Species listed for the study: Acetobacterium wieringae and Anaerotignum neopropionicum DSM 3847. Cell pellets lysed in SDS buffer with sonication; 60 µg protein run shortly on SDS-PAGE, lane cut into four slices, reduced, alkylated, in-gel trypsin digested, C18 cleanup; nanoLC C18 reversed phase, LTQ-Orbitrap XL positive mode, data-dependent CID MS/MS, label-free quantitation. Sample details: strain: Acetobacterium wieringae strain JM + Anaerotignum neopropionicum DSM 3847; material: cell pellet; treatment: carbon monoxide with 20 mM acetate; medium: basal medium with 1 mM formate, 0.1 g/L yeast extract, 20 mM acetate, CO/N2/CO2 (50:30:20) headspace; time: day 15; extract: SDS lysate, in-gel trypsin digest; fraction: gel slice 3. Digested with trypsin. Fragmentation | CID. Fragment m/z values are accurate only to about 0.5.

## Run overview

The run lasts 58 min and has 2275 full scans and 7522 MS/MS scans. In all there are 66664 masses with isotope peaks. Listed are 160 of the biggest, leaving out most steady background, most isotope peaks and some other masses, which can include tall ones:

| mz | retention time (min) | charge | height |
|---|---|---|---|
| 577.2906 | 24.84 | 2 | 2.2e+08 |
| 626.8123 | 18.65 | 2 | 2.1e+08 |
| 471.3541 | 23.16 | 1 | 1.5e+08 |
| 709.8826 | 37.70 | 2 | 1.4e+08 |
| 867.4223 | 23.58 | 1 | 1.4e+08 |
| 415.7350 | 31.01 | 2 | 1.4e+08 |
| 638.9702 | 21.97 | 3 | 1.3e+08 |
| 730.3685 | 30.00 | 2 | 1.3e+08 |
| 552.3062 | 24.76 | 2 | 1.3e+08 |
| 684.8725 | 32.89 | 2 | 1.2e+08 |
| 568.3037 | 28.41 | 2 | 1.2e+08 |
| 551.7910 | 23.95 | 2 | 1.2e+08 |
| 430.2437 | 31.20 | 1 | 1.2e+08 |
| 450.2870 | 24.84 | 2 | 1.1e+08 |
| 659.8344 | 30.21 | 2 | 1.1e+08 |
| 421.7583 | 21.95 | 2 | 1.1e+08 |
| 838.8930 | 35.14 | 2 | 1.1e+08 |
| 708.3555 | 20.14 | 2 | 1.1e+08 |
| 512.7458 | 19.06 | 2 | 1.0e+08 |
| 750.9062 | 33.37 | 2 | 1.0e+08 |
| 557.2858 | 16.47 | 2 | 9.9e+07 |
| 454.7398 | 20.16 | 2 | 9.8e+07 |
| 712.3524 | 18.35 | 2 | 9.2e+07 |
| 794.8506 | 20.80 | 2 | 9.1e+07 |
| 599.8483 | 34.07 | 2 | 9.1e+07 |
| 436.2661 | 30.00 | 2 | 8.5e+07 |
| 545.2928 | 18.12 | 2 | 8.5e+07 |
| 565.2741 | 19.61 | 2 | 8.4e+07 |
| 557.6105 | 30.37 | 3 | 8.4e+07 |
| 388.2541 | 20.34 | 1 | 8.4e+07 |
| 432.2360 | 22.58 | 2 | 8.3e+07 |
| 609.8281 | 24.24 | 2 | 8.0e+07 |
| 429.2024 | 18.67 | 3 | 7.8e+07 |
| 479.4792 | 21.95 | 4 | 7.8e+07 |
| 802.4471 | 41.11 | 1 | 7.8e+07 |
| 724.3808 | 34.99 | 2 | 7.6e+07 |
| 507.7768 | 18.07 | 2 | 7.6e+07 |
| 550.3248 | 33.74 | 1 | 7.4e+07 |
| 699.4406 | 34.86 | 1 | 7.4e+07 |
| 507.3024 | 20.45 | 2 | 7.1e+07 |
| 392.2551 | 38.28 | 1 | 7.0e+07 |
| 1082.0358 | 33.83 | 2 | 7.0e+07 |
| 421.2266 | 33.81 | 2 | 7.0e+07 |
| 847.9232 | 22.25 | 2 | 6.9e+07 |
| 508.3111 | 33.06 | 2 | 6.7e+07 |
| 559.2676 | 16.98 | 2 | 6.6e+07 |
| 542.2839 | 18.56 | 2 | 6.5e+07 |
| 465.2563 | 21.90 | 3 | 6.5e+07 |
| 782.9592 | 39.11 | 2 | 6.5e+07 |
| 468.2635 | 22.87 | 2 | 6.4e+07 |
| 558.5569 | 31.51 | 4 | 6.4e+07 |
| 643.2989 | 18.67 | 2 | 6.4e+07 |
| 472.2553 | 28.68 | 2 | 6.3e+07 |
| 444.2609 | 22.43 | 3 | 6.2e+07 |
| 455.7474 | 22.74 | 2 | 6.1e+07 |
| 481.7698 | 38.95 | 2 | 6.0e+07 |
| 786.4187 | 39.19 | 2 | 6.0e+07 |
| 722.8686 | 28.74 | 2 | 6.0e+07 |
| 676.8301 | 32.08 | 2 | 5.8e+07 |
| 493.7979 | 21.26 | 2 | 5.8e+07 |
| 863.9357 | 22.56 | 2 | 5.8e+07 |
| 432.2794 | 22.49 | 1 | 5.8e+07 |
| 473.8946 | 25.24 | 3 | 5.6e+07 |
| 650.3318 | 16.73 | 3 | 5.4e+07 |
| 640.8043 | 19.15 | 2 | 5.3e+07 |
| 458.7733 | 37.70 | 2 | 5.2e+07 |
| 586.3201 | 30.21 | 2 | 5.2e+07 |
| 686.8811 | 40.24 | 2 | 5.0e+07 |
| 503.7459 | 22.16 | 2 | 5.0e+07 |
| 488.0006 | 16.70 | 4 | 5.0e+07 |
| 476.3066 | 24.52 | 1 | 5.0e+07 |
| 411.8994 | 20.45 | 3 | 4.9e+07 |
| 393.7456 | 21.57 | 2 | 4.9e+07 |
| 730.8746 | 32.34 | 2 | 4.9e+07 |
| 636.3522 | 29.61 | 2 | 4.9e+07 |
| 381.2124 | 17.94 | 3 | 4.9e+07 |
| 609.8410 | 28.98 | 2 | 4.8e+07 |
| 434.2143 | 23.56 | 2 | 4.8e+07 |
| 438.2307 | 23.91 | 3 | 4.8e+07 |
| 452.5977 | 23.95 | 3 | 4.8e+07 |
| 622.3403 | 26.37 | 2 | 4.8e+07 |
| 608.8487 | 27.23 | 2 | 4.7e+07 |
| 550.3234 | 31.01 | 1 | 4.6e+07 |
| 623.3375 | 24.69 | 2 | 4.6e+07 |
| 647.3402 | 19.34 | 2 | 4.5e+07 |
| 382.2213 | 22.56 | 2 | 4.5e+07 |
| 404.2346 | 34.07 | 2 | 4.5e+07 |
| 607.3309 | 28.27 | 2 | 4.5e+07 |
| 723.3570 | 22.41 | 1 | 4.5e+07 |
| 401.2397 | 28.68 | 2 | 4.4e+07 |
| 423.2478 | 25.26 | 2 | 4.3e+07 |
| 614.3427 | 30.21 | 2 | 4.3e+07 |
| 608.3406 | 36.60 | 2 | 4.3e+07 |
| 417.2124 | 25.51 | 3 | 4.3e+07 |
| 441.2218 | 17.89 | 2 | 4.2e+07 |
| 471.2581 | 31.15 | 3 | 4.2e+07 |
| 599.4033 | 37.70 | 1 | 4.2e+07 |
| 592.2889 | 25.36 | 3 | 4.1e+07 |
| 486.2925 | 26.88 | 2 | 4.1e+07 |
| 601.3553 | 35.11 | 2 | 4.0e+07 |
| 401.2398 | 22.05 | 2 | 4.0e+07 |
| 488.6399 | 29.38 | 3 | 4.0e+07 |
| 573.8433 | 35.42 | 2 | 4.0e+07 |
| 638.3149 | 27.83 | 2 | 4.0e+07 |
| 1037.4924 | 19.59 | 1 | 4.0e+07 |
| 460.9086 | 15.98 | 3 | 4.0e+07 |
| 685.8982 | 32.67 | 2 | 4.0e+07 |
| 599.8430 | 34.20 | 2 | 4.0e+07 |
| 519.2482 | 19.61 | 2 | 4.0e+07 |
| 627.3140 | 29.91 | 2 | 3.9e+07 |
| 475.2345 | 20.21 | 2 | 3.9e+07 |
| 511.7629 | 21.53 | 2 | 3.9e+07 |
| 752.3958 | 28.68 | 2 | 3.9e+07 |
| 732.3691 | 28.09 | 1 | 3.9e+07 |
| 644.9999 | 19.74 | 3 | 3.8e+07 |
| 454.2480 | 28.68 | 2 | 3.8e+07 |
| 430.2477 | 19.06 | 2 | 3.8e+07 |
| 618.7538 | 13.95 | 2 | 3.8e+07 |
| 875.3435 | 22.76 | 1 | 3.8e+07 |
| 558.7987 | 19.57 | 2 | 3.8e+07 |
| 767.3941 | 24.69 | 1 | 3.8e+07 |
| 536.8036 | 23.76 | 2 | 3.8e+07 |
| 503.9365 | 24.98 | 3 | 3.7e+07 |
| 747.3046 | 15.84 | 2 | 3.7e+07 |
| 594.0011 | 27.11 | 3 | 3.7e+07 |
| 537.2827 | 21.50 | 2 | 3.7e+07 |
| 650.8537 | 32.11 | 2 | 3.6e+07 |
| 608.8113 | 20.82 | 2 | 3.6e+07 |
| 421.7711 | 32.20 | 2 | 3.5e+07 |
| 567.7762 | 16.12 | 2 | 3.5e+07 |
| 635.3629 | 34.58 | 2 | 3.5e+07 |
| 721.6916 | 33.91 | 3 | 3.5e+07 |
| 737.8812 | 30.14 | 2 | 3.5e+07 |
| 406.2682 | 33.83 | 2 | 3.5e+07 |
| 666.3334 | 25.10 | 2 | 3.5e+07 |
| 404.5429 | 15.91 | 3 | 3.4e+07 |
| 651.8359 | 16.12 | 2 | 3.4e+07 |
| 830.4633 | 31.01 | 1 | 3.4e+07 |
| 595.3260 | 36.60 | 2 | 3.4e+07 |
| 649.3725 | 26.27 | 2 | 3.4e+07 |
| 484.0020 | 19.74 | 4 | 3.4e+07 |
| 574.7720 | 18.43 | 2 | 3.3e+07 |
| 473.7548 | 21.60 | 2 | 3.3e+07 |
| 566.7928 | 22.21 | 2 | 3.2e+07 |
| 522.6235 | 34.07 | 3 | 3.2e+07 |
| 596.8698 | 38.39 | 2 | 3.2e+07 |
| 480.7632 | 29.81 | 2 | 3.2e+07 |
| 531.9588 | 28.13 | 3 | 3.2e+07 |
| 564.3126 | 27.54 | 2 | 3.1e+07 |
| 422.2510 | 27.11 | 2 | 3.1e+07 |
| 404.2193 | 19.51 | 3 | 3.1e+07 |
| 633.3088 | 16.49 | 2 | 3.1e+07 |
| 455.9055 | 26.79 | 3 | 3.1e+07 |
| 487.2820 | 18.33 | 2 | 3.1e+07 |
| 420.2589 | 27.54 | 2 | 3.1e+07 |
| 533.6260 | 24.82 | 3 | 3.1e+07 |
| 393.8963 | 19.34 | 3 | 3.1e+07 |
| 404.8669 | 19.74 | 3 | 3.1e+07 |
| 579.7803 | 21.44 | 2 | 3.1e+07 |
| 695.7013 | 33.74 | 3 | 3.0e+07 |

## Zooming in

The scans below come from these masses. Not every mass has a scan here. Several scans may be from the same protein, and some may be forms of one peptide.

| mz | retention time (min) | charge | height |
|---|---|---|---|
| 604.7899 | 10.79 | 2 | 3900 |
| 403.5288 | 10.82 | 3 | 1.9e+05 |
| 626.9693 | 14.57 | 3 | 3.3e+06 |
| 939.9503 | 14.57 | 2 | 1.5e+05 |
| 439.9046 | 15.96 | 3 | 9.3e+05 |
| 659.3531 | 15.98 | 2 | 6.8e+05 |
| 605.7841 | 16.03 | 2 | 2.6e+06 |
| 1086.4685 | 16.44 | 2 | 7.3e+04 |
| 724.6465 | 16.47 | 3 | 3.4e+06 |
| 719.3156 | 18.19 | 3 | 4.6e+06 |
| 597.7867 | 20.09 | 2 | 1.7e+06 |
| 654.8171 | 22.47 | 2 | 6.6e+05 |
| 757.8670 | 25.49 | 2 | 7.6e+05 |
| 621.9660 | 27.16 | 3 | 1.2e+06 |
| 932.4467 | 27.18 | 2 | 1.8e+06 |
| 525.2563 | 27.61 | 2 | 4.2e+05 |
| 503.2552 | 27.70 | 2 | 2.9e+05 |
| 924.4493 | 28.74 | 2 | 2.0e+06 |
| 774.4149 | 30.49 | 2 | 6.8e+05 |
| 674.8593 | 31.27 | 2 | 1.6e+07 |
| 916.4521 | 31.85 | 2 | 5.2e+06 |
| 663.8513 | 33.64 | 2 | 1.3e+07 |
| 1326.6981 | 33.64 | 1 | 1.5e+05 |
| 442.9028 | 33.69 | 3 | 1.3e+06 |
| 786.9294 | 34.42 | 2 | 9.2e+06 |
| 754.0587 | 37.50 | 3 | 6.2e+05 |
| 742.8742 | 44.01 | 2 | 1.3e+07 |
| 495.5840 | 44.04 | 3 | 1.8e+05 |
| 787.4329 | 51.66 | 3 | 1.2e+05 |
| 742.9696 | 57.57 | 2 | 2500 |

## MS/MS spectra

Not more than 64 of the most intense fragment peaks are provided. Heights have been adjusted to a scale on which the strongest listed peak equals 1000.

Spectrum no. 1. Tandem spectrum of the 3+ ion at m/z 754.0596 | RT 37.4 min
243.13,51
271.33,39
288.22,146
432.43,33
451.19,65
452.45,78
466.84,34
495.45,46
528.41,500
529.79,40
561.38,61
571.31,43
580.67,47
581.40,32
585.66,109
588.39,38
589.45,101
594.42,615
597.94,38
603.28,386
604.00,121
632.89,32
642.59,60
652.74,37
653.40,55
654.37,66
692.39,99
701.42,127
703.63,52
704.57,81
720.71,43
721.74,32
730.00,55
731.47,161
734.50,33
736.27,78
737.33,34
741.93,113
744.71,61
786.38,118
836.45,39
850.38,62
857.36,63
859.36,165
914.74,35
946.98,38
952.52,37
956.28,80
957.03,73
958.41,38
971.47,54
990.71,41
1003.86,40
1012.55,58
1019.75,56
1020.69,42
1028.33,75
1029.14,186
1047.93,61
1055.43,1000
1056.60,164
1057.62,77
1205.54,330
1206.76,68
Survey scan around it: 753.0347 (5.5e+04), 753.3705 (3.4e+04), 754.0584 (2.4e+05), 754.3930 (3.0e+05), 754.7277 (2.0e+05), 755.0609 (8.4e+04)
Fragment assignments: y11+ at 1055.43 | b12-H2O++ at 594.42 | y11++ at 528.41 | b12++ at 603.28 | b12+ at 1205.54 | b21++ at 1029.14 | y9+ at 859.36 | y11+ isotope at 1056.60 | y7+ at 731.47 | b14++ at 701.42 | b14-H2O++ at 692.39 | y5+ at 561.38 | b15++ at 730.00 | y10+ at 958.41
Interpretation: GRTQTAFSEGGLPVGAGLEDLGK
Match probability: 0.90
Source protein: Iron-sulfur cluster assembly scaffold protein (FXB42_11935, A0A5D0WL89, Acetobacterium wieringae)

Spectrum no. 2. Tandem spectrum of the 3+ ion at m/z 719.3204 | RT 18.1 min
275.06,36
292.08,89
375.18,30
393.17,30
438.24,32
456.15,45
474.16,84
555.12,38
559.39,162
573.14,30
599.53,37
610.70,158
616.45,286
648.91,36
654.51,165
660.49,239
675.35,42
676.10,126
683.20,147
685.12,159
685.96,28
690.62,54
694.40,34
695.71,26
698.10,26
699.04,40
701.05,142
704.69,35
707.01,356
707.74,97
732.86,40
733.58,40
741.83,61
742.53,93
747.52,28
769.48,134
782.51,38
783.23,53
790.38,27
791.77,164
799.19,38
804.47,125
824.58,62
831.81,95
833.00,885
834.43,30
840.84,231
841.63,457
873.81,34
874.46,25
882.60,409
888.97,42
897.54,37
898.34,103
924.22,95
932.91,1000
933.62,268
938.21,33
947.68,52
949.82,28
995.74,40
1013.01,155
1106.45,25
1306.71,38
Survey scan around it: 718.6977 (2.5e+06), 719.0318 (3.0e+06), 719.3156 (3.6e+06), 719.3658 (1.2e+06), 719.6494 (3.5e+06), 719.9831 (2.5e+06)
Fragment assignments: y18++ at 932.91 | y16++ at 833.00 | y17++ at 882.60 | y6-H2O+ at 654.51 | y5+ at 559.39 | y19++ at 1013.01 | y7+ at 769.48 | y19+++ at 676.10 | y15++ at 804.47 | y18-H2O++ at 924.22 | b2+ at 292.08 | b4-H2O+ at 474.16 | y13++ at 690.62 | b13++ at 694.40 | b3-H2O+ at 375.18 | b3+ at 393.17 | y14++ at 747.52
Interpretation: MC(+57.02)TVGNNANHGC(+57.02)APIPEEGK
Match probability: 0.99
Source protein: Iron-sulfur cluster assembly scaffold protein (FXB42_11935, A0A5D0WL89, Acetobacterium wieringae)

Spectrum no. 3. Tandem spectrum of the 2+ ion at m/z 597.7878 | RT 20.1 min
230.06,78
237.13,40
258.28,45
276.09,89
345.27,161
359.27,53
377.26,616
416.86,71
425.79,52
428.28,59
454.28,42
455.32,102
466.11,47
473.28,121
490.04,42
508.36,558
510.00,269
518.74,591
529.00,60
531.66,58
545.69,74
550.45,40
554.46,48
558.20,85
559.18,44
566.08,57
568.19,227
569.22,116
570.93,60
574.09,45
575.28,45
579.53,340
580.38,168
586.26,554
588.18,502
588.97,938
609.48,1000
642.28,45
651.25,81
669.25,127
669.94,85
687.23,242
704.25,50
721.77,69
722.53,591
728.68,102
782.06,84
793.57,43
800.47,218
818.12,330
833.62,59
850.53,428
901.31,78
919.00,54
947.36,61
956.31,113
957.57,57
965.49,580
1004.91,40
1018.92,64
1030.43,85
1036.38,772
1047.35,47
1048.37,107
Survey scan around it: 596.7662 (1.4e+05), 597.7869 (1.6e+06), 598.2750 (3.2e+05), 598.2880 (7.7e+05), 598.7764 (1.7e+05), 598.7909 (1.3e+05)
Fragment assignments: y5+ at 609.48 | prec-H2O++ at 588.97 | y9+ at 1036.38 | y3+ at 377.26 | y6+ at 722.53 | y9++ at 518.74 | y8+ at 965.49 | y4+ at 508.36 | b6+ at 586.26 | y7+ at 850.53 | y9-H2O++ at 510.00 | b7+ at 687.23 | b6-H2O+ at 568.19 | b8-H2O+ at 800.47 | b4+ at 345.27 | b7-H2O+ at 669.25 | b5+ at 473.28 | b10+ at 1048.37 | b5-H2O+ at 455.32 | y2+ at 276.09 | b10-H2O+ at 1030.43 | b3+ at 230.06 | y8-H2O+ at 947.36 | y3-H2O+ at 359.27 | y7++ at 425.79 | y10++ at 554.46 | y2-H2O+ at 258.28
Interpretation: SAADQLTMTEK
Match probability: 0.99
Source protein: Peptidoglycan binding-like domain-containing protein (FXB42_13980, A0A5D0WJ74, Acetobacterium wieringae)

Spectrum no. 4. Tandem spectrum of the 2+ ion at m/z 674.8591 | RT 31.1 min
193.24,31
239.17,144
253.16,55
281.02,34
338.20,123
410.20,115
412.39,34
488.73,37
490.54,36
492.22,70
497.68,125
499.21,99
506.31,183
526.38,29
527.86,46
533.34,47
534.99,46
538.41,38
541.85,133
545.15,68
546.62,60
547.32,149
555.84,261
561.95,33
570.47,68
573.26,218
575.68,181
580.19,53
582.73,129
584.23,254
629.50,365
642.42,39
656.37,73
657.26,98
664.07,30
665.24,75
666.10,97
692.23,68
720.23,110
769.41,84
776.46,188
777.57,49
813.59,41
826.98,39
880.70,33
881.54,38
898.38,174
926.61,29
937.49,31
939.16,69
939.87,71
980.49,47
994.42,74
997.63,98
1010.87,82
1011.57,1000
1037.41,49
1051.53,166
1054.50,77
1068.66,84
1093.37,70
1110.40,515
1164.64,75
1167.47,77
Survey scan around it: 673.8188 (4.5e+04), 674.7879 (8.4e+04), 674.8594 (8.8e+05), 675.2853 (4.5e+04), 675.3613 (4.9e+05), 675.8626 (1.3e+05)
Fragment assignments: b9+ at 1011.57 | b10++ at 555.84 | b9++ at 506.31 | b8+ at 898.38 | y9+ at 1051.53 | y2+ at 239.17 | y10++ at 582.73 | y3+ at 338.20 | prec-H2O++ at 666.10 | b7+ at 769.41 | y10+ at 1164.64 | y5+ at 580.19 | b8-NH3+ at 881.54 | b4+ at 412.39 | y8+ at 937.49 | y9++ at 526.38
Interpretation: LALNKNDEIVGY
Match probability: 0.99
Source protein: Iron-sulfur cluster assembly scaffold protein (FXB42_11935, A0A5D0WL89, Acetobacterium wieringae)

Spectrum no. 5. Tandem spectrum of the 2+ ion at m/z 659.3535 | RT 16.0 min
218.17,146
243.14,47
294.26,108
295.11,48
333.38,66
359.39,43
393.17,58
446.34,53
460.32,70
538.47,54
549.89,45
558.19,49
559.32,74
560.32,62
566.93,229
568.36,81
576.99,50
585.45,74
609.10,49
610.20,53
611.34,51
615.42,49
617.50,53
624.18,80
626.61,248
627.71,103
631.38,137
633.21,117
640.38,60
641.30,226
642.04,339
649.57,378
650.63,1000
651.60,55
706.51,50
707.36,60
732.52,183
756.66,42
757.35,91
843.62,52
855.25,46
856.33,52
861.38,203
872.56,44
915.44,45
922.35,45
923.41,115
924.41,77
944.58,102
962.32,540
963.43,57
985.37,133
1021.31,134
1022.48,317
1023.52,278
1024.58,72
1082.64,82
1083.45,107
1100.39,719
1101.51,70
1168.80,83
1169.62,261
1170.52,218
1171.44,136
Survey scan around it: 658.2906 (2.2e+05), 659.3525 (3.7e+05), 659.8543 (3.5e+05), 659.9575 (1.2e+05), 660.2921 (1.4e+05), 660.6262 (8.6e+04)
Fragment assignments: prec-H2O++ at 650.63 | b11+ at 1100.39 | y9+ at 962.32 | y11++ at 566.93 | y8+ at 861.38 | y7+ at 732.52 | y2+ at 218.17 | y6+ at 631.38 | b10+ at 985.37 | b11-NH3+ at 1083.45 | b11-H2O+ at 1082.64 | b6-H2O+ at 568.36 | y12++ at 624.18 | b11+ isotope at 1101.51 | y9+ isotope at 963.43 | y4+ at 446.34 | b3+ at 243.14 | b9-NH3+ at 855.25
Interpretation: ANGLTETGKIDAK
Match probability: 0.99
Source protein: Peptidoglycan binding-like domain-containing protein (FXB42_13980, A0A5D0WJ74, Acetobacterium wieringae)

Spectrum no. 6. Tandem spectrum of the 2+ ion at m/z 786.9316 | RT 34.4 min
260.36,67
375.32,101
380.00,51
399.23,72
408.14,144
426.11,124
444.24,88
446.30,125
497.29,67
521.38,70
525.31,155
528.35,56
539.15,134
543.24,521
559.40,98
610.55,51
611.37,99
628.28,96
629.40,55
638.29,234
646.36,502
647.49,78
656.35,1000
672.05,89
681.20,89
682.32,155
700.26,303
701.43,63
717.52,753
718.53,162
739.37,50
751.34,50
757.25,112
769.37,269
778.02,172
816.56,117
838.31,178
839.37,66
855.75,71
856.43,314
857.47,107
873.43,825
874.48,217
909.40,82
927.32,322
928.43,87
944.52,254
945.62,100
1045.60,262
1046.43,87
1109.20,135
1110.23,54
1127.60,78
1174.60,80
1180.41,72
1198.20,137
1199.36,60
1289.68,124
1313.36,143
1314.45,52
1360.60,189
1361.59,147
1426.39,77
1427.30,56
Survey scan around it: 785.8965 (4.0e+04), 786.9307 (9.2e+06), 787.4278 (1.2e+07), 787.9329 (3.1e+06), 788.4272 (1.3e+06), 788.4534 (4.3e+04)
Fragment assignments: -
Interpretation: unknown

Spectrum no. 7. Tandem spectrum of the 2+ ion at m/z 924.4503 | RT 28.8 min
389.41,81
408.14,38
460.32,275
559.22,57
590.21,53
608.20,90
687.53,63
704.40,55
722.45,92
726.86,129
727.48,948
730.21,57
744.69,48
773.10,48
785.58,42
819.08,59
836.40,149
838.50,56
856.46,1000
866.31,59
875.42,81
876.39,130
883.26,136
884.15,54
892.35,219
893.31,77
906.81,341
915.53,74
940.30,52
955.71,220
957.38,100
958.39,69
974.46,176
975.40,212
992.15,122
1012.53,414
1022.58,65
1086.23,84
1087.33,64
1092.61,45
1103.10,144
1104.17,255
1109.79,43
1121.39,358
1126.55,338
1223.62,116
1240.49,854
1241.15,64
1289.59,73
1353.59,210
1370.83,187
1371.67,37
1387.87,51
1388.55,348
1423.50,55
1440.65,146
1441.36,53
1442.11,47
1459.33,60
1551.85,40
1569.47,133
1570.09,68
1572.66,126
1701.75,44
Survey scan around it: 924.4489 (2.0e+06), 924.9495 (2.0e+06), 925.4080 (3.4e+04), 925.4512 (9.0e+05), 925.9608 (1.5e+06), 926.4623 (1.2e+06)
Fragment assignments: y8+ at 856.46 | y7+ at 727.48 | y12+ at 1240.49 | y10+ at 1012.53 | b10+ at 1121.39 | b13+ at 1388.55 | y11+ at 1126.55 | y4+ at 460.32 | y9+ at 955.71 | b9-NH3+ at 975.40 | y13+ at 1353.59 | b9-H2O+ at 974.46 | b7+ at 836.40 | y14+ at 1440.65 | y15+ at 1569.47 | b8-NH3+ at 876.39 | b15+ at 1572.66 | b9+ at 992.15 | y12-NH3+ at 1223.62 | b6+ at 722.45 | b5+ at 608.20 | b8-H2O+ at 875.42 | y3+ at 389.41 | prec-H2O++ at 915.53 | b12+ at 1289.59 | b7-NH3+ at 819.08 | y5+ at 559.22 | y8-H2O+ at 838.50 | b6-H2O+ at 704.40 | b5-H2O+ at 590.21 | b16+ at 1701.75 | y15++ at 785.58 | y15-H2O+ at 1551.85 | b3+ at 408.14
Interpretation: MM(+15.99)ESINNGVEPAVALEK
Match probability: 0.75
Also possible: M(+15.99)MESINNGVEPAVALEK - 0.25
Same sequence; the site is what is uncertain.
Source protein: Iron-sulfur cluster assembly scaffold protein (FXB42_11935, A0A5D0WL89, Acetobacterium wieringae)

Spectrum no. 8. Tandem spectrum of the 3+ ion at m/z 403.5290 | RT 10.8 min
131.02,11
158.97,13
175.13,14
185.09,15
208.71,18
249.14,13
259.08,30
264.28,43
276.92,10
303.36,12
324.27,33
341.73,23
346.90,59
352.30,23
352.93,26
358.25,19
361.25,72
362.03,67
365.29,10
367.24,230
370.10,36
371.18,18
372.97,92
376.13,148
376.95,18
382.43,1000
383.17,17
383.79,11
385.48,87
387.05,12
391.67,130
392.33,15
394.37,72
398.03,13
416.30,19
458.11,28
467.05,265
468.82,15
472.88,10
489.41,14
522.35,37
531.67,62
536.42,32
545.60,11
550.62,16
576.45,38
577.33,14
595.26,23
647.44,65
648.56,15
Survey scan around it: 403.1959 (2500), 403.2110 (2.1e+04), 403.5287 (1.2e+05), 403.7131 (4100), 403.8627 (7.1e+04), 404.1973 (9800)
Fragment assignments: y7++ at 467.05 | y6-H2O++ at 376.13 | y6++ at 385.48 | b2-H2O+ at 259.08 | y5++ at 341.73
Interpretation: M(+15.99)EYSHEIKR
Match probability: 0.99
Source protein: Iron-sulfur cluster assembly scaffold protein (FXB42_11935, A0A5D0WL89, Acetobacterium wieringae)

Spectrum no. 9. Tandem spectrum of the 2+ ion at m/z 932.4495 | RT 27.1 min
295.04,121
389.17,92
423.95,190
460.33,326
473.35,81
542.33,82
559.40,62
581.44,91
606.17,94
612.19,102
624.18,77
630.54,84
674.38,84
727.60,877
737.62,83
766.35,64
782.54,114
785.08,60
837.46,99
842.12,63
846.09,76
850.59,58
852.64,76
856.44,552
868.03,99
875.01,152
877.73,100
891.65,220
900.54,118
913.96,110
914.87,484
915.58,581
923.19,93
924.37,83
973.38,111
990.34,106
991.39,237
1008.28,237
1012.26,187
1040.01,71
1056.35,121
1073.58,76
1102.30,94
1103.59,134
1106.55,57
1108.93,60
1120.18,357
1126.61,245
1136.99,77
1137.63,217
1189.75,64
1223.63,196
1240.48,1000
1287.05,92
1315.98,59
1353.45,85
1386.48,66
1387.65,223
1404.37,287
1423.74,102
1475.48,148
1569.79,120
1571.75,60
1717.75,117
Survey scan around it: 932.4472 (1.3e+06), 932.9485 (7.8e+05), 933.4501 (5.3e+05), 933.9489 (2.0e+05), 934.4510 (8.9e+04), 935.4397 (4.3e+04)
Fragment assignments: y12+ at 1240.48 | y7+ at 727.60 | y8+ at 856.44 | y4+ at 460.33 | b13+ at 1404.37 | y11+ at 1126.61 | b9+ at 1008.28 | b9-NH3+ at 991.39 | b13-NH3+ at 1387.65 | b10+ at 1137.63 | y12-NH3+ at 1223.63 | b3+ at 423.95 | b14+ at 1475.48 | b2+ at 295.04 | y15+ at 1569.79 | b16+ at 1717.75 | b9-H2O+ at 990.34 | y14-NH3+ at 1423.74 | b5-H2O+ at 606.17 | prec-H2O++ at 923.19 | y3+ at 389.17 | y13+ at 1353.45 | y6+ at 630.54 | y5-NH3+ at 542.33 | b5+ at 624.18 | b13-H2O+ at 1386.48 | y5+ at 559.40 | b15-NH3+ at 1571.75
Interpretation: M(+15.99)M(+15.99)ESINNGVEPAVALEK
Match probability: 0.99
Source protein: Iron-sulfur cluster assembly scaffold protein (FXB42_11935, A0A5D0WL89, Acetobacterium wieringae)

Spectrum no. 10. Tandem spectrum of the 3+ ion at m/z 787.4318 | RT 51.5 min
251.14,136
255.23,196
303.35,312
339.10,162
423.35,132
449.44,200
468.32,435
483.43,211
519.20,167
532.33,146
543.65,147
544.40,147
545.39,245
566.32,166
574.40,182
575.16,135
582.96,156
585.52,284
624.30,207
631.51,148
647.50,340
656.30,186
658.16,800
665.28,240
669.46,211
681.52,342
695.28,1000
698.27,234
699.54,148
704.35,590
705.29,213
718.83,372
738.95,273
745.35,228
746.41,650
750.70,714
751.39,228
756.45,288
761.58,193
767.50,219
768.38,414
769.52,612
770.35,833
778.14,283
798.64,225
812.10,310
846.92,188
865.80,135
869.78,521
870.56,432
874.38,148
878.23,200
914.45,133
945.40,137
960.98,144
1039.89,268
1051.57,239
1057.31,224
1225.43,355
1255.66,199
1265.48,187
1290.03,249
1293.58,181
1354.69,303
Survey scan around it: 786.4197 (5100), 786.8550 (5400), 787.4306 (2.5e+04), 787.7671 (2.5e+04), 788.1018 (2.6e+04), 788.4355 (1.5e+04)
Fragment assignments: -
Interpretation: no confident match

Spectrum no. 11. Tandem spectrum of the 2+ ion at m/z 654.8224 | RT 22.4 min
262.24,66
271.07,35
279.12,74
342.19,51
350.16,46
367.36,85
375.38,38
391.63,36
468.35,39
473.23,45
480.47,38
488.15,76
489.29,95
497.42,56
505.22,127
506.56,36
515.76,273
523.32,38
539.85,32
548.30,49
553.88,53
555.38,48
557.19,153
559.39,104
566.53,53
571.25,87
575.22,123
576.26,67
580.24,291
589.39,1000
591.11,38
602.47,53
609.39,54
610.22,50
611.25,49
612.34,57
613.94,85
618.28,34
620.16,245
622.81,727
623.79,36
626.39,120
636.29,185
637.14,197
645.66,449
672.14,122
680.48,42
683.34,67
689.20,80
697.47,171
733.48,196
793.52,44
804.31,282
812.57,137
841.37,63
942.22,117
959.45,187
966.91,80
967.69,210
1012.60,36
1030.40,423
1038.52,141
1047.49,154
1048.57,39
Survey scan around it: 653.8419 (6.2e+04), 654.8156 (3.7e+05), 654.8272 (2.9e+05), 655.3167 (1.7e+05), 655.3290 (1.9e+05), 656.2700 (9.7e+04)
Fragment assignments: prec-H2O++ at 645.66 | y8+ or b8+ at 804.31 | y6+ at 620.16 | y7+ at 733.48 | y10+ at 1038.52 | b5+ or y5+ at 505.22 | y12++ at 626.39 | y7++ at 367.36 | b7+ at 689.20 | b4+ at 342.19 | a6+ at 548.30 | b3+ at 271.07
Interpretation: GNVAYAIDTEGAK
Match probability: 0.99
Source protein: Chemotaxis protein CheX (FXB42_02500, A0A5D0WXI9, Acetobacterium wieringae)

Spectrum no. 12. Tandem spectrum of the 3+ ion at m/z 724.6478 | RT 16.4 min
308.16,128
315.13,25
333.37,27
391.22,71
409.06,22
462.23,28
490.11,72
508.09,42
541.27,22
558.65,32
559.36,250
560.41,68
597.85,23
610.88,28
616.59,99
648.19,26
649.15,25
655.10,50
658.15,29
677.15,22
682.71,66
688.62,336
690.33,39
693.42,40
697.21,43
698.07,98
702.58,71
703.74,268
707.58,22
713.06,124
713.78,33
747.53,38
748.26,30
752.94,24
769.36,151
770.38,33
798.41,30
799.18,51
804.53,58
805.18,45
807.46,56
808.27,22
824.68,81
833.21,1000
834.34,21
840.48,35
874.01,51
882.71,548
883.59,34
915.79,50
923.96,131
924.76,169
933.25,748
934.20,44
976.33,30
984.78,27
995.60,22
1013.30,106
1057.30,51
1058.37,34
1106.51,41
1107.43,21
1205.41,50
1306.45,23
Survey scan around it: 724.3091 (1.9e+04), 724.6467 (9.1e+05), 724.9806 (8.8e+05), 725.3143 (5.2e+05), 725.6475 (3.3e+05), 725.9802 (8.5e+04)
Relative to scan 2, this peptide measures about 15.98 Da heavier. Recurring here: scan 2's y5+, y7+, y13++, y14++, y15++, y16++, y17++ and y18++. Moved by the same mass: that scan's b2+ to 308.16, b3+ to 409.06.
Fragment assignments: y16++ at 833.21 | y18++ at 933.25 | y17++ at 882.71 | y5+ at 559.36 | y18-NH3++ at 924.76 | y7+ at 769.36 | y18-H2O++ at 923.96 | b2+ at 308.16 | y19++ or b19++ at 1013.30 | y16-NH3++ at 824.68 | y5+ isotope at 560.41 | y15++ at 804.53 | b15++ at 807.46 | b4+ at 508.09 | y13++ at 690.33 | y14++ at 747.53 | y8+ at 840.48 | y7+ isotope at 770.38 | y4+ at 462.23 | y3+ at 333.37 | y11++ at 597.85 | b3+ at 409.06 | y5-H2O+ at 541.27
Interpretation: M(+15.99)C(+57.02)TVGNNANHGC(+57.02)APIPEEGK
Match probability: 0.99
Source protein: Iron-sulfur cluster assembly scaffold protein (FXB42_11935, A0A5D0WL89, Acetobacterium wieringae)

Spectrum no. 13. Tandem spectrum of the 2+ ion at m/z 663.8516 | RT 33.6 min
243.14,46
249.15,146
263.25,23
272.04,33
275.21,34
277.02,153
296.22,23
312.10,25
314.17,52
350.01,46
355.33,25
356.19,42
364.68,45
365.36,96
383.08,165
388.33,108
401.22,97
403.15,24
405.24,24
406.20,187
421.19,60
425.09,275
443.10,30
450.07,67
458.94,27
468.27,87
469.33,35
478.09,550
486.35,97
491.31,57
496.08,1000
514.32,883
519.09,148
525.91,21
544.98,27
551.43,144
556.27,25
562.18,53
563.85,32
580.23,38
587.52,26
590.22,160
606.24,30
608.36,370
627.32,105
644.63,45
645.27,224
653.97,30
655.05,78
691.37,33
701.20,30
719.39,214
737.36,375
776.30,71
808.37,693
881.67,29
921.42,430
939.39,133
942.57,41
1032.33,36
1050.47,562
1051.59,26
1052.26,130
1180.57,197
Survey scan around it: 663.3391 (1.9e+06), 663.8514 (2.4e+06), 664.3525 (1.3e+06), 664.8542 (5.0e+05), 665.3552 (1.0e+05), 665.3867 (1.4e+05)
Fragment assignments: y7+ at 808.37 | y9+ at 1050.47 | y8+ at 921.42 | y6+ at 737.36 | y5+ at 608.36 | b6+ at 719.39 | b10+ at 1180.57 | b3+ at 406.20 | b5+ at 590.22 | b2+ at 277.02 | b4+ at 519.09 | a2+ at 249.15 | y4+ at 551.43 | b8+ at 939.39 | b9+ at 1052.26 | y3+ at 388.33 | b7+ at 776.30 | a4+ at 491.31 | y2+ at 275.21 | a6+ at 691.37 | b6-H2O+ at 701.20 | y9+ isotope at 1051.59 | y9++ at 525.91
Interpretation: YLEIAEGYIQK
Match probability: 0.99
Source protein: Iron-sulfur cluster assembly scaffold protein (FXB42_11935, A0A5D0WL89, Acetobacterium wieringae)

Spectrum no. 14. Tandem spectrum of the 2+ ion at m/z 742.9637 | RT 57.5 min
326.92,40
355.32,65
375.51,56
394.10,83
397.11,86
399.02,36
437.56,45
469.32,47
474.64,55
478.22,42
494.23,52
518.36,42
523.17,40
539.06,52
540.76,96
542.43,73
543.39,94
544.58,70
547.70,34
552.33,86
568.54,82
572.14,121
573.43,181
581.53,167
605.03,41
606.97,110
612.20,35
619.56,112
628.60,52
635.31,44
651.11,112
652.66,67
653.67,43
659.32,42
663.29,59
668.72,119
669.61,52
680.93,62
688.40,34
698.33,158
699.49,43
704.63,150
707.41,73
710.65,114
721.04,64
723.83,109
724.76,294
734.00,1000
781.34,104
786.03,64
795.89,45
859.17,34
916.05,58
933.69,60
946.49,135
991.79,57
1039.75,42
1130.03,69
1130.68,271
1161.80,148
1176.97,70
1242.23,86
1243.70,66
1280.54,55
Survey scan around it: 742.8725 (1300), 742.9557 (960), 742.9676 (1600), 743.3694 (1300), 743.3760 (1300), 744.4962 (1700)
Fragment assignments: prec-H2O++ at 734.00 | y10+ at 1130.68 | y6+ at 704.63 | y8+ at 946.49 | b7+ at 781.34 | y11+ at 1243.70 | b3+ at 355.32 | y4+ at 494.23
Interpretation: QLILAEIPILSFK
Match probability: 0.35
Source protein: Putative ABC transporter ATP-binding protein YbhF (ybhF, A0A136WBK4, Anaerotignum neopropionicum), if the peptide is right

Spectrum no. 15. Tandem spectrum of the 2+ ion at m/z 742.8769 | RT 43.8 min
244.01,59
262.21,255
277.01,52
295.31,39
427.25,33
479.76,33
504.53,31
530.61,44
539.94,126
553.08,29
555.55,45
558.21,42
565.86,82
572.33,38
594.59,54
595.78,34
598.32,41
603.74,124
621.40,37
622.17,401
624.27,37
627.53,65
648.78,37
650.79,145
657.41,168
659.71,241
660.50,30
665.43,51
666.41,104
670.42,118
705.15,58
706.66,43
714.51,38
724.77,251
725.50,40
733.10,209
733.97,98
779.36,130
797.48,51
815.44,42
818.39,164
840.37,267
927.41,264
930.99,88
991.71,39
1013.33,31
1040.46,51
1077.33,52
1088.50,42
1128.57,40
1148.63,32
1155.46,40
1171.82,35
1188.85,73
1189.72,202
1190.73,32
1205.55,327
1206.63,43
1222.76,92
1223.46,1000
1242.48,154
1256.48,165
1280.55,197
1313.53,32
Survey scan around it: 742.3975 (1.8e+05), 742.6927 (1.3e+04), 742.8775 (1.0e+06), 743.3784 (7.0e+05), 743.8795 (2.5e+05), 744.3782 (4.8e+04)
Fragment assignments: b12+ at 1223.46 | b12-H2O+ at 1205.55 | y8+ at 840.37 | y9+ at 927.41 | y2+ at 262.21 | b13+ at 1280.55 | y12+ at 1256.48 | y6+ at 670.42 | y2-H2O+ at 244.01 | b8-H2O+ at 797.48 | y10+ at 1040.46 | b12-H2O+ isotope at 1206.63 | b5+ at 558.21 | b8+ at 815.44 | y11+ at 1155.46 | b4-H2O+ at 427.25
Interpretation: EVTDISGLTHGIGW
Match probability: 0.99
Source protein: Iron-sulfur cluster assembly scaffold protein (FXB42_11935, A0A5D0WL89, Acetobacterium wieringae)

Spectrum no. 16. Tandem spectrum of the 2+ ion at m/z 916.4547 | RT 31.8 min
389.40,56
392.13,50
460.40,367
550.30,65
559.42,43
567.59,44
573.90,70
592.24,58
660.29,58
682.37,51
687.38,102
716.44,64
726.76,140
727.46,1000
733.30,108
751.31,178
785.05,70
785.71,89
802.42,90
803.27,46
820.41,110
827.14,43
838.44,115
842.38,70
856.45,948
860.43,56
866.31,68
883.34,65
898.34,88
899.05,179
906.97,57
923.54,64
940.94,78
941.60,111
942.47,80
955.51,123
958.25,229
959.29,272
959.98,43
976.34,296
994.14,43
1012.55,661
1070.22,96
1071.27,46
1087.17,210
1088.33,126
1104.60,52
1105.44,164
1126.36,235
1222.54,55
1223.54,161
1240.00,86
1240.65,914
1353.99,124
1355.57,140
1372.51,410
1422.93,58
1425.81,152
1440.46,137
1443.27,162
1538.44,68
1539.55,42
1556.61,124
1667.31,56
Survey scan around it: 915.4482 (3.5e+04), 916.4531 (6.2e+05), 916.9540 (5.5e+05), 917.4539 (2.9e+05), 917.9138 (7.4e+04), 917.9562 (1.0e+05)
Relative to scan 9, the neutral mass is about 31.99 Da lighter. The peaks in common include that scan's y3+, y4+, y5+, y7+, y8+, y11+ and y12+. Moved by the same mass: scan 9's b3+ to 392.13, b5+ to 592.24, b9+ to 976.34, b10+ to 1105.44, b13+ to 1372.51.
Fragment assignments: y7+ at 727.46 | y8+ at 856.45 | y12+ at 1240.65 | y10+ at 1012.55 | b13+ at 1372.51 | y4+ at 460.40 | b9+ at 976.34 | b9-NH3+ at 959.29 | y11+ at 1126.36 | b9-H2O+ at 958.25 | b10+ at 1105.44 | y12-NH3+ at 1223.54 | b14-H2O+ at 1425.81 | b13-NH3+ at 1355.57 | y14+ at 1440.46 | b15+ at 1556.61 | y9+ at 955.51 | y8-H2O+ at 838.44 | b7+ at 820.41 | b7-H2O+ at 802.42 | y15++ at 785.71 | b5+ at 592.24 | y14-H2O+ at 1422.93 | b8-NH3+ at 860.43 | y3+ at 389.40 | y12-H2O+ at 1222.54 | b3+ at 392.13 | y5+ at 559.42
Interpretation: MMESINNGVEPAVALEK
Match probability: 0.99
Source protein: Iron-sulfur cluster assembly scaffold protein (FXB42_11935, A0A5D0WL89, Acetobacterium wieringae)

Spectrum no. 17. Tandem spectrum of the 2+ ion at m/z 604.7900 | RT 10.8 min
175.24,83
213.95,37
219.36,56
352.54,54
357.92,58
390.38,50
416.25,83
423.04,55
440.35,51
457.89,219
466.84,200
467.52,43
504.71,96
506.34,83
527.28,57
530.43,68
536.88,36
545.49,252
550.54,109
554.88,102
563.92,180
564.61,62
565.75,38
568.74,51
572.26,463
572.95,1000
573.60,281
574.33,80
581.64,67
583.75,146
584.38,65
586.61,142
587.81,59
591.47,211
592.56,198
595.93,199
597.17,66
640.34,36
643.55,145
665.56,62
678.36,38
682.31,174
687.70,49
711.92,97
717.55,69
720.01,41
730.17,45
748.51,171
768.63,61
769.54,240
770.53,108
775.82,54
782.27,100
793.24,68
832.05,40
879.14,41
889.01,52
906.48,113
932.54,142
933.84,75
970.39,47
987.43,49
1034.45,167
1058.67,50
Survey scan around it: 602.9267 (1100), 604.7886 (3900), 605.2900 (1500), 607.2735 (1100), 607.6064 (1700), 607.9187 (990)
Fragment assignments: y4+ at 545.49 | y6+ at 769.54 | y7++ at 466.84 | prec-H2O++ at 595.93 | y5+ at 682.31 | b8+ at 1034.45 | y7+ at 932.54 | b7+ at 906.48 | y6+ isotope at 770.53 | y1+ at 175.24 | y3+ at 416.25 | b6+ at 793.24 | y5-NH3+ at 665.56 | b4+ at 527.28 | b3+ at 440.35
Interpretation: M(+15.99)EYSHEIKR
Match probability: 0.99
Source protein: Iron-sulfur cluster assembly scaffold protein (FXB42_11935, A0A5D0WL89, Acetobacterium wieringae)

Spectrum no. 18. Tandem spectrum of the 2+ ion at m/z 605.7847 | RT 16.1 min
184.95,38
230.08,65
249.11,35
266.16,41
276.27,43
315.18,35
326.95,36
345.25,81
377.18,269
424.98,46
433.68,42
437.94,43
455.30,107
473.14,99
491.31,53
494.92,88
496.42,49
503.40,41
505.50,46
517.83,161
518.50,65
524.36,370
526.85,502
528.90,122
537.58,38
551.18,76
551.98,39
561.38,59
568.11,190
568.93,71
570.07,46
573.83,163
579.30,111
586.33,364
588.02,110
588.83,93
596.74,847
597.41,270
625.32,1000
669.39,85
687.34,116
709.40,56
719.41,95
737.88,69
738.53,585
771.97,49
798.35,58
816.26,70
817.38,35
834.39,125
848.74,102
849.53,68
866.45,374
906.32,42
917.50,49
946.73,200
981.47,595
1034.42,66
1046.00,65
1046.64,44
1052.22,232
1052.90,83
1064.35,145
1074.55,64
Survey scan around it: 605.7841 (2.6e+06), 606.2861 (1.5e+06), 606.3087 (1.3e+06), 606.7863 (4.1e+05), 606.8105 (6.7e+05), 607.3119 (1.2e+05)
Compared with scan 3, this peptide measures about 15.99 Da heavier. Shared peaks include scan 3's b3+, b4+, b5+, b6+, b7+, y2+ and y3+. Moved by the same mass: scan 3's b10+ to 1064.35, y4+ to 524.36, y5+ to 625.32, y6+ to 738.53, y7+ to 866.45.
Fragment assignments: y5+ at 625.32 | prec-H2O++ at 596.74 | y8+ at 981.47 | y6+ at 738.53 | y9++ at 526.85 | y7+ at 866.45 | y4+ at 524.36 | b6+ at 586.33 | y3+ at 377.18 | y9-H2O++ at 517.83 | b10+ at 1064.35 | b8+ at 834.39 | b7+ at 687.34 | b5-H2O+ at 455.30 | b5+ at 473.14 | b7-H2O+ at 669.39 | b4+ at 345.25 | y9-H2O+ at 1034.42 | b3+ at 230.08 | y8++ at 491.31 | b9-H2O+ at 917.50 | y2+ at 276.27 | y7++ at 433.68
Interpretation: SAADQLTM(+15.99)TEK
Match probability: 0.99
Source protein: Peptidoglycan binding-like domain-containing protein (FXB42_13980, A0A5D0WJ74, Acetobacterium wieringae)

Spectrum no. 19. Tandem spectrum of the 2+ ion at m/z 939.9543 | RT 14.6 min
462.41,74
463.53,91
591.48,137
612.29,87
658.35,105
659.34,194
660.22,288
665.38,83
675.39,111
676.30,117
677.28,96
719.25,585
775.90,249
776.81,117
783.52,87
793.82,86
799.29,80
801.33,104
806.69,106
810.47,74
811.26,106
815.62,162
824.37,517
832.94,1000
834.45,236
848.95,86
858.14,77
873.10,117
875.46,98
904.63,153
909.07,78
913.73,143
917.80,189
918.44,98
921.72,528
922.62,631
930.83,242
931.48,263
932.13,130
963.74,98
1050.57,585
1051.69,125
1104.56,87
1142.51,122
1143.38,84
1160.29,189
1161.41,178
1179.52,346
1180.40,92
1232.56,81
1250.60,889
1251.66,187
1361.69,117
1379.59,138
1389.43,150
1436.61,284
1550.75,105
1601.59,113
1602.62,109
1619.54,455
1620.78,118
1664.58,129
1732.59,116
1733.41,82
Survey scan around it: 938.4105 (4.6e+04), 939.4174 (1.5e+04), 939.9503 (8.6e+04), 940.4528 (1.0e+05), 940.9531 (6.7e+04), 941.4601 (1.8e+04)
Fragment assignments: y15++ at 832.94 | y11+ at 1250.60 | y6+ at 719.25 | y9+ at 1050.57 | b15+ at 1619.54 | y10+ at 1179.52 | y13+ at 1436.61 | y14++ at 775.90 | prec-H2O++ at 930.83 | y7+ at 834.45 | b11+ at 1160.29 | y11+ isotope at 1251.66 | b13+ at 1389.43 | y12+ at 1379.59 | y5+ at 591.48 | y15+ at 1664.58 | y9+ isotope at 1051.69 | b11-H2O+ at 1142.51 | b16+ at 1732.59 | b15-H2O+ at 1601.59 | b8-H2O+ at 811.26 | y14+ at 1550.75 | y10+ isotope at 1180.40 | b6-NH3+ at 612.29 | b16+ isotope at 1733.41 | y11-H2O+ at 1232.56 | b15++ at 810.47
Interpretation: TINNGEAESEDKTTEIK
Match probability: 0.99
Source protein: Peptidoglycan binding-like domain-containing protein (FXB42_13980, A0A5D0WJ74, Acetobacterium wieringae)

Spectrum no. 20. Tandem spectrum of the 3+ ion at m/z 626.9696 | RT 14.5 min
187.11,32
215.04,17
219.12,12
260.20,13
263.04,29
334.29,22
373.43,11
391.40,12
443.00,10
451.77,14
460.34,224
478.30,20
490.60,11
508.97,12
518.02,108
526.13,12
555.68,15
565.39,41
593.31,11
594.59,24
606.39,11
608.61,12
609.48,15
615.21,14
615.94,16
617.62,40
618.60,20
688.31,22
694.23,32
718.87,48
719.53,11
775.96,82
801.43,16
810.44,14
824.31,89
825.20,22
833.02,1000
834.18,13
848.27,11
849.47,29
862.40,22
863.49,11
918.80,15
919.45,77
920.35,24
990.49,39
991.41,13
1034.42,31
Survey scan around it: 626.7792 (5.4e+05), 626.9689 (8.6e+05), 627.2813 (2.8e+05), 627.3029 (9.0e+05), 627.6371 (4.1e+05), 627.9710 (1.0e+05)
Fragment assignments: y15++ at 833.02 | y14+++ at 518.02 | y15-H2O++ or y15-NH3++ at 824.31 | y14++ at 775.96 | y13++ at 718.87 | a2+ at 187.11
Interpretation: TINNGEAESEDKTTEIK
Match probability: 0.99
Source protein: Peptidoglycan binding-like domain-containing protein (FXB42_13980, A0A5D0WJ74, Acetobacterium wieringae)

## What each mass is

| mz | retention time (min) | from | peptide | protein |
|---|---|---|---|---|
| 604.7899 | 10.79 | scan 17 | M(+15.99)EYSHEIKR | Iron-sulfur cluster assembly scaffold protein (A0A5D0WL89) |
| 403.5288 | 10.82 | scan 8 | M(+15.99)EYSHEIKR | Iron-sulfur cluster assembly scaffold protein (A0A5D0WL89) |
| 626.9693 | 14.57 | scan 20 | TINNGEAESEDKTTEIK | Peptidoglycan binding-like domain-containing protein (A0A5D0WJ74) |
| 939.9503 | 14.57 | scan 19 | TINNGEAESEDKTTEIK | Peptidoglycan binding-like domain-containing protein (A0A5D0WJ74) |
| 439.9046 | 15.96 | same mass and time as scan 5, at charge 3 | ANGLTETGKIDAK | Peptidoglycan binding-like domain-containing protein (A0A5D0WJ74) |
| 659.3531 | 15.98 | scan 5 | ANGLTETGKIDAK | Peptidoglycan binding-like domain-containing protein (A0A5D0WJ74) |
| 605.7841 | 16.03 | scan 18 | SAADQLTM(+15.99)TEK | Peptidoglycan binding-like domain-containing protein (A0A5D0WJ74) |
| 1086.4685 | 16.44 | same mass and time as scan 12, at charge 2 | M(+15.99)C(+57.02)TVGNNANHGC(+57.02)APIPEEGK | Iron-sulfur cluster assembly scaffold protein (A0A5D0WL89) |
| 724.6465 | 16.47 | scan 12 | M(+15.99)C(+57.02)TVGNNANHGC(+57.02)APIPEEGK | Iron-sulfur cluster assembly scaffold protein (A0A5D0WL89) |
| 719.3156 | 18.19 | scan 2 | MC(+57.02)TVGNNANHGC(+57.02)APIPEEGK | Iron-sulfur cluster assembly scaffold protein (A0A5D0WL89) |
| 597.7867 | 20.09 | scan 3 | SAADQLTMTEK | Peptidoglycan binding-like domain-containing protein (A0A5D0WJ74) |
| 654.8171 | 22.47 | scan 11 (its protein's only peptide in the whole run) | GNVAYAIDTEGAK | Chemotaxis protein CheX (A0A5D0WXI9) (rests on one peptide) |
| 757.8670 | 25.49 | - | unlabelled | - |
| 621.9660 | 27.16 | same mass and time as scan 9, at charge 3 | M(+15.99)M(+15.99)ESINNGVEPAVALEK | Iron-sulfur cluster assembly scaffold protein (A0A5D0WL89) |
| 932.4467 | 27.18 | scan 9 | M(+15.99)M(+15.99)ESINNGVEPAVALEK | Iron-sulfur cluster assembly scaffold protein (A0A5D0WL89) |
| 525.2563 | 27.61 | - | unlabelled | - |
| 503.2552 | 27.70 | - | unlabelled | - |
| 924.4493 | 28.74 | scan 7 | MM(+15.99)ESINNGVEPAVALEK (site uncertain) | Iron-sulfur cluster assembly scaffold protein (A0A5D0WL89) |
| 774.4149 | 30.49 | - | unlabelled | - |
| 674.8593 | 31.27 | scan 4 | LALNKNDEIVGY | Iron-sulfur cluster assembly scaffold protein (A0A5D0WL89) |
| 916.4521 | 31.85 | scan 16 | MMESINNGVEPAVALEK | Iron-sulfur cluster assembly scaffold protein (A0A5D0WL89) |
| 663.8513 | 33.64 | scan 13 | YLEIAEGYIQK | Iron-sulfur cluster assembly scaffold protein (A0A5D0WL89) |
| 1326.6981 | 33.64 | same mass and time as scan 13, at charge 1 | YLEIAEGYIQK | Iron-sulfur cluster assembly scaffold protein (A0A5D0WL89) |
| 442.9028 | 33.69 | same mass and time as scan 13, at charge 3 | YLEIAEGYIQK | Iron-sulfur cluster assembly scaffold protein (A0A5D0WL89) |
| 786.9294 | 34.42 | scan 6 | unlabelled | - |
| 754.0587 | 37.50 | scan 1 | GRTQTAFSEGGLPVGAGLEDLGK | Iron-sulfur cluster assembly scaffold protein (A0A5D0WL89) |
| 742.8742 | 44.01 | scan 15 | EVTDISGLTHGIGW | Iron-sulfur cluster assembly scaffold protein (A0A5D0WL89) |
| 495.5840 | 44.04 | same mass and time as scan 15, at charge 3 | EVTDISGLTHGIGW | Iron-sulfur cluster assembly scaffold protein (A0A5D0WL89) |
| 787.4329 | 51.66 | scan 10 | unlabelled | - |
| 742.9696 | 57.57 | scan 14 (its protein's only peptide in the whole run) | QLILAEIPILSFK (only a guess) | ybhF, if the peptide is right (rests on one peptide) |

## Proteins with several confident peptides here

- Scans 1, 2, 4, 7, 8, 9, 12, 13, 15, 16 and 17: 7 peptides of Iron-sulfur cluster assembly scaffold protein (FXB42_11935, A0A5D0WL89, Acetobacterium wieringae). These scans cover residues 1-29, 35-48, 123-145, 164-186 and 194-210 of its 230 residues.
- Scans 3, 5, 18, 19 and 20: 3 peptides of Peptidoglycan binding-like domain-containing protein (FXB42_13980, A0A5D0WJ74, Acetobacterium wieringae). These scans cover residues 54-64, 82-98 and 223-235 of its 244 residues.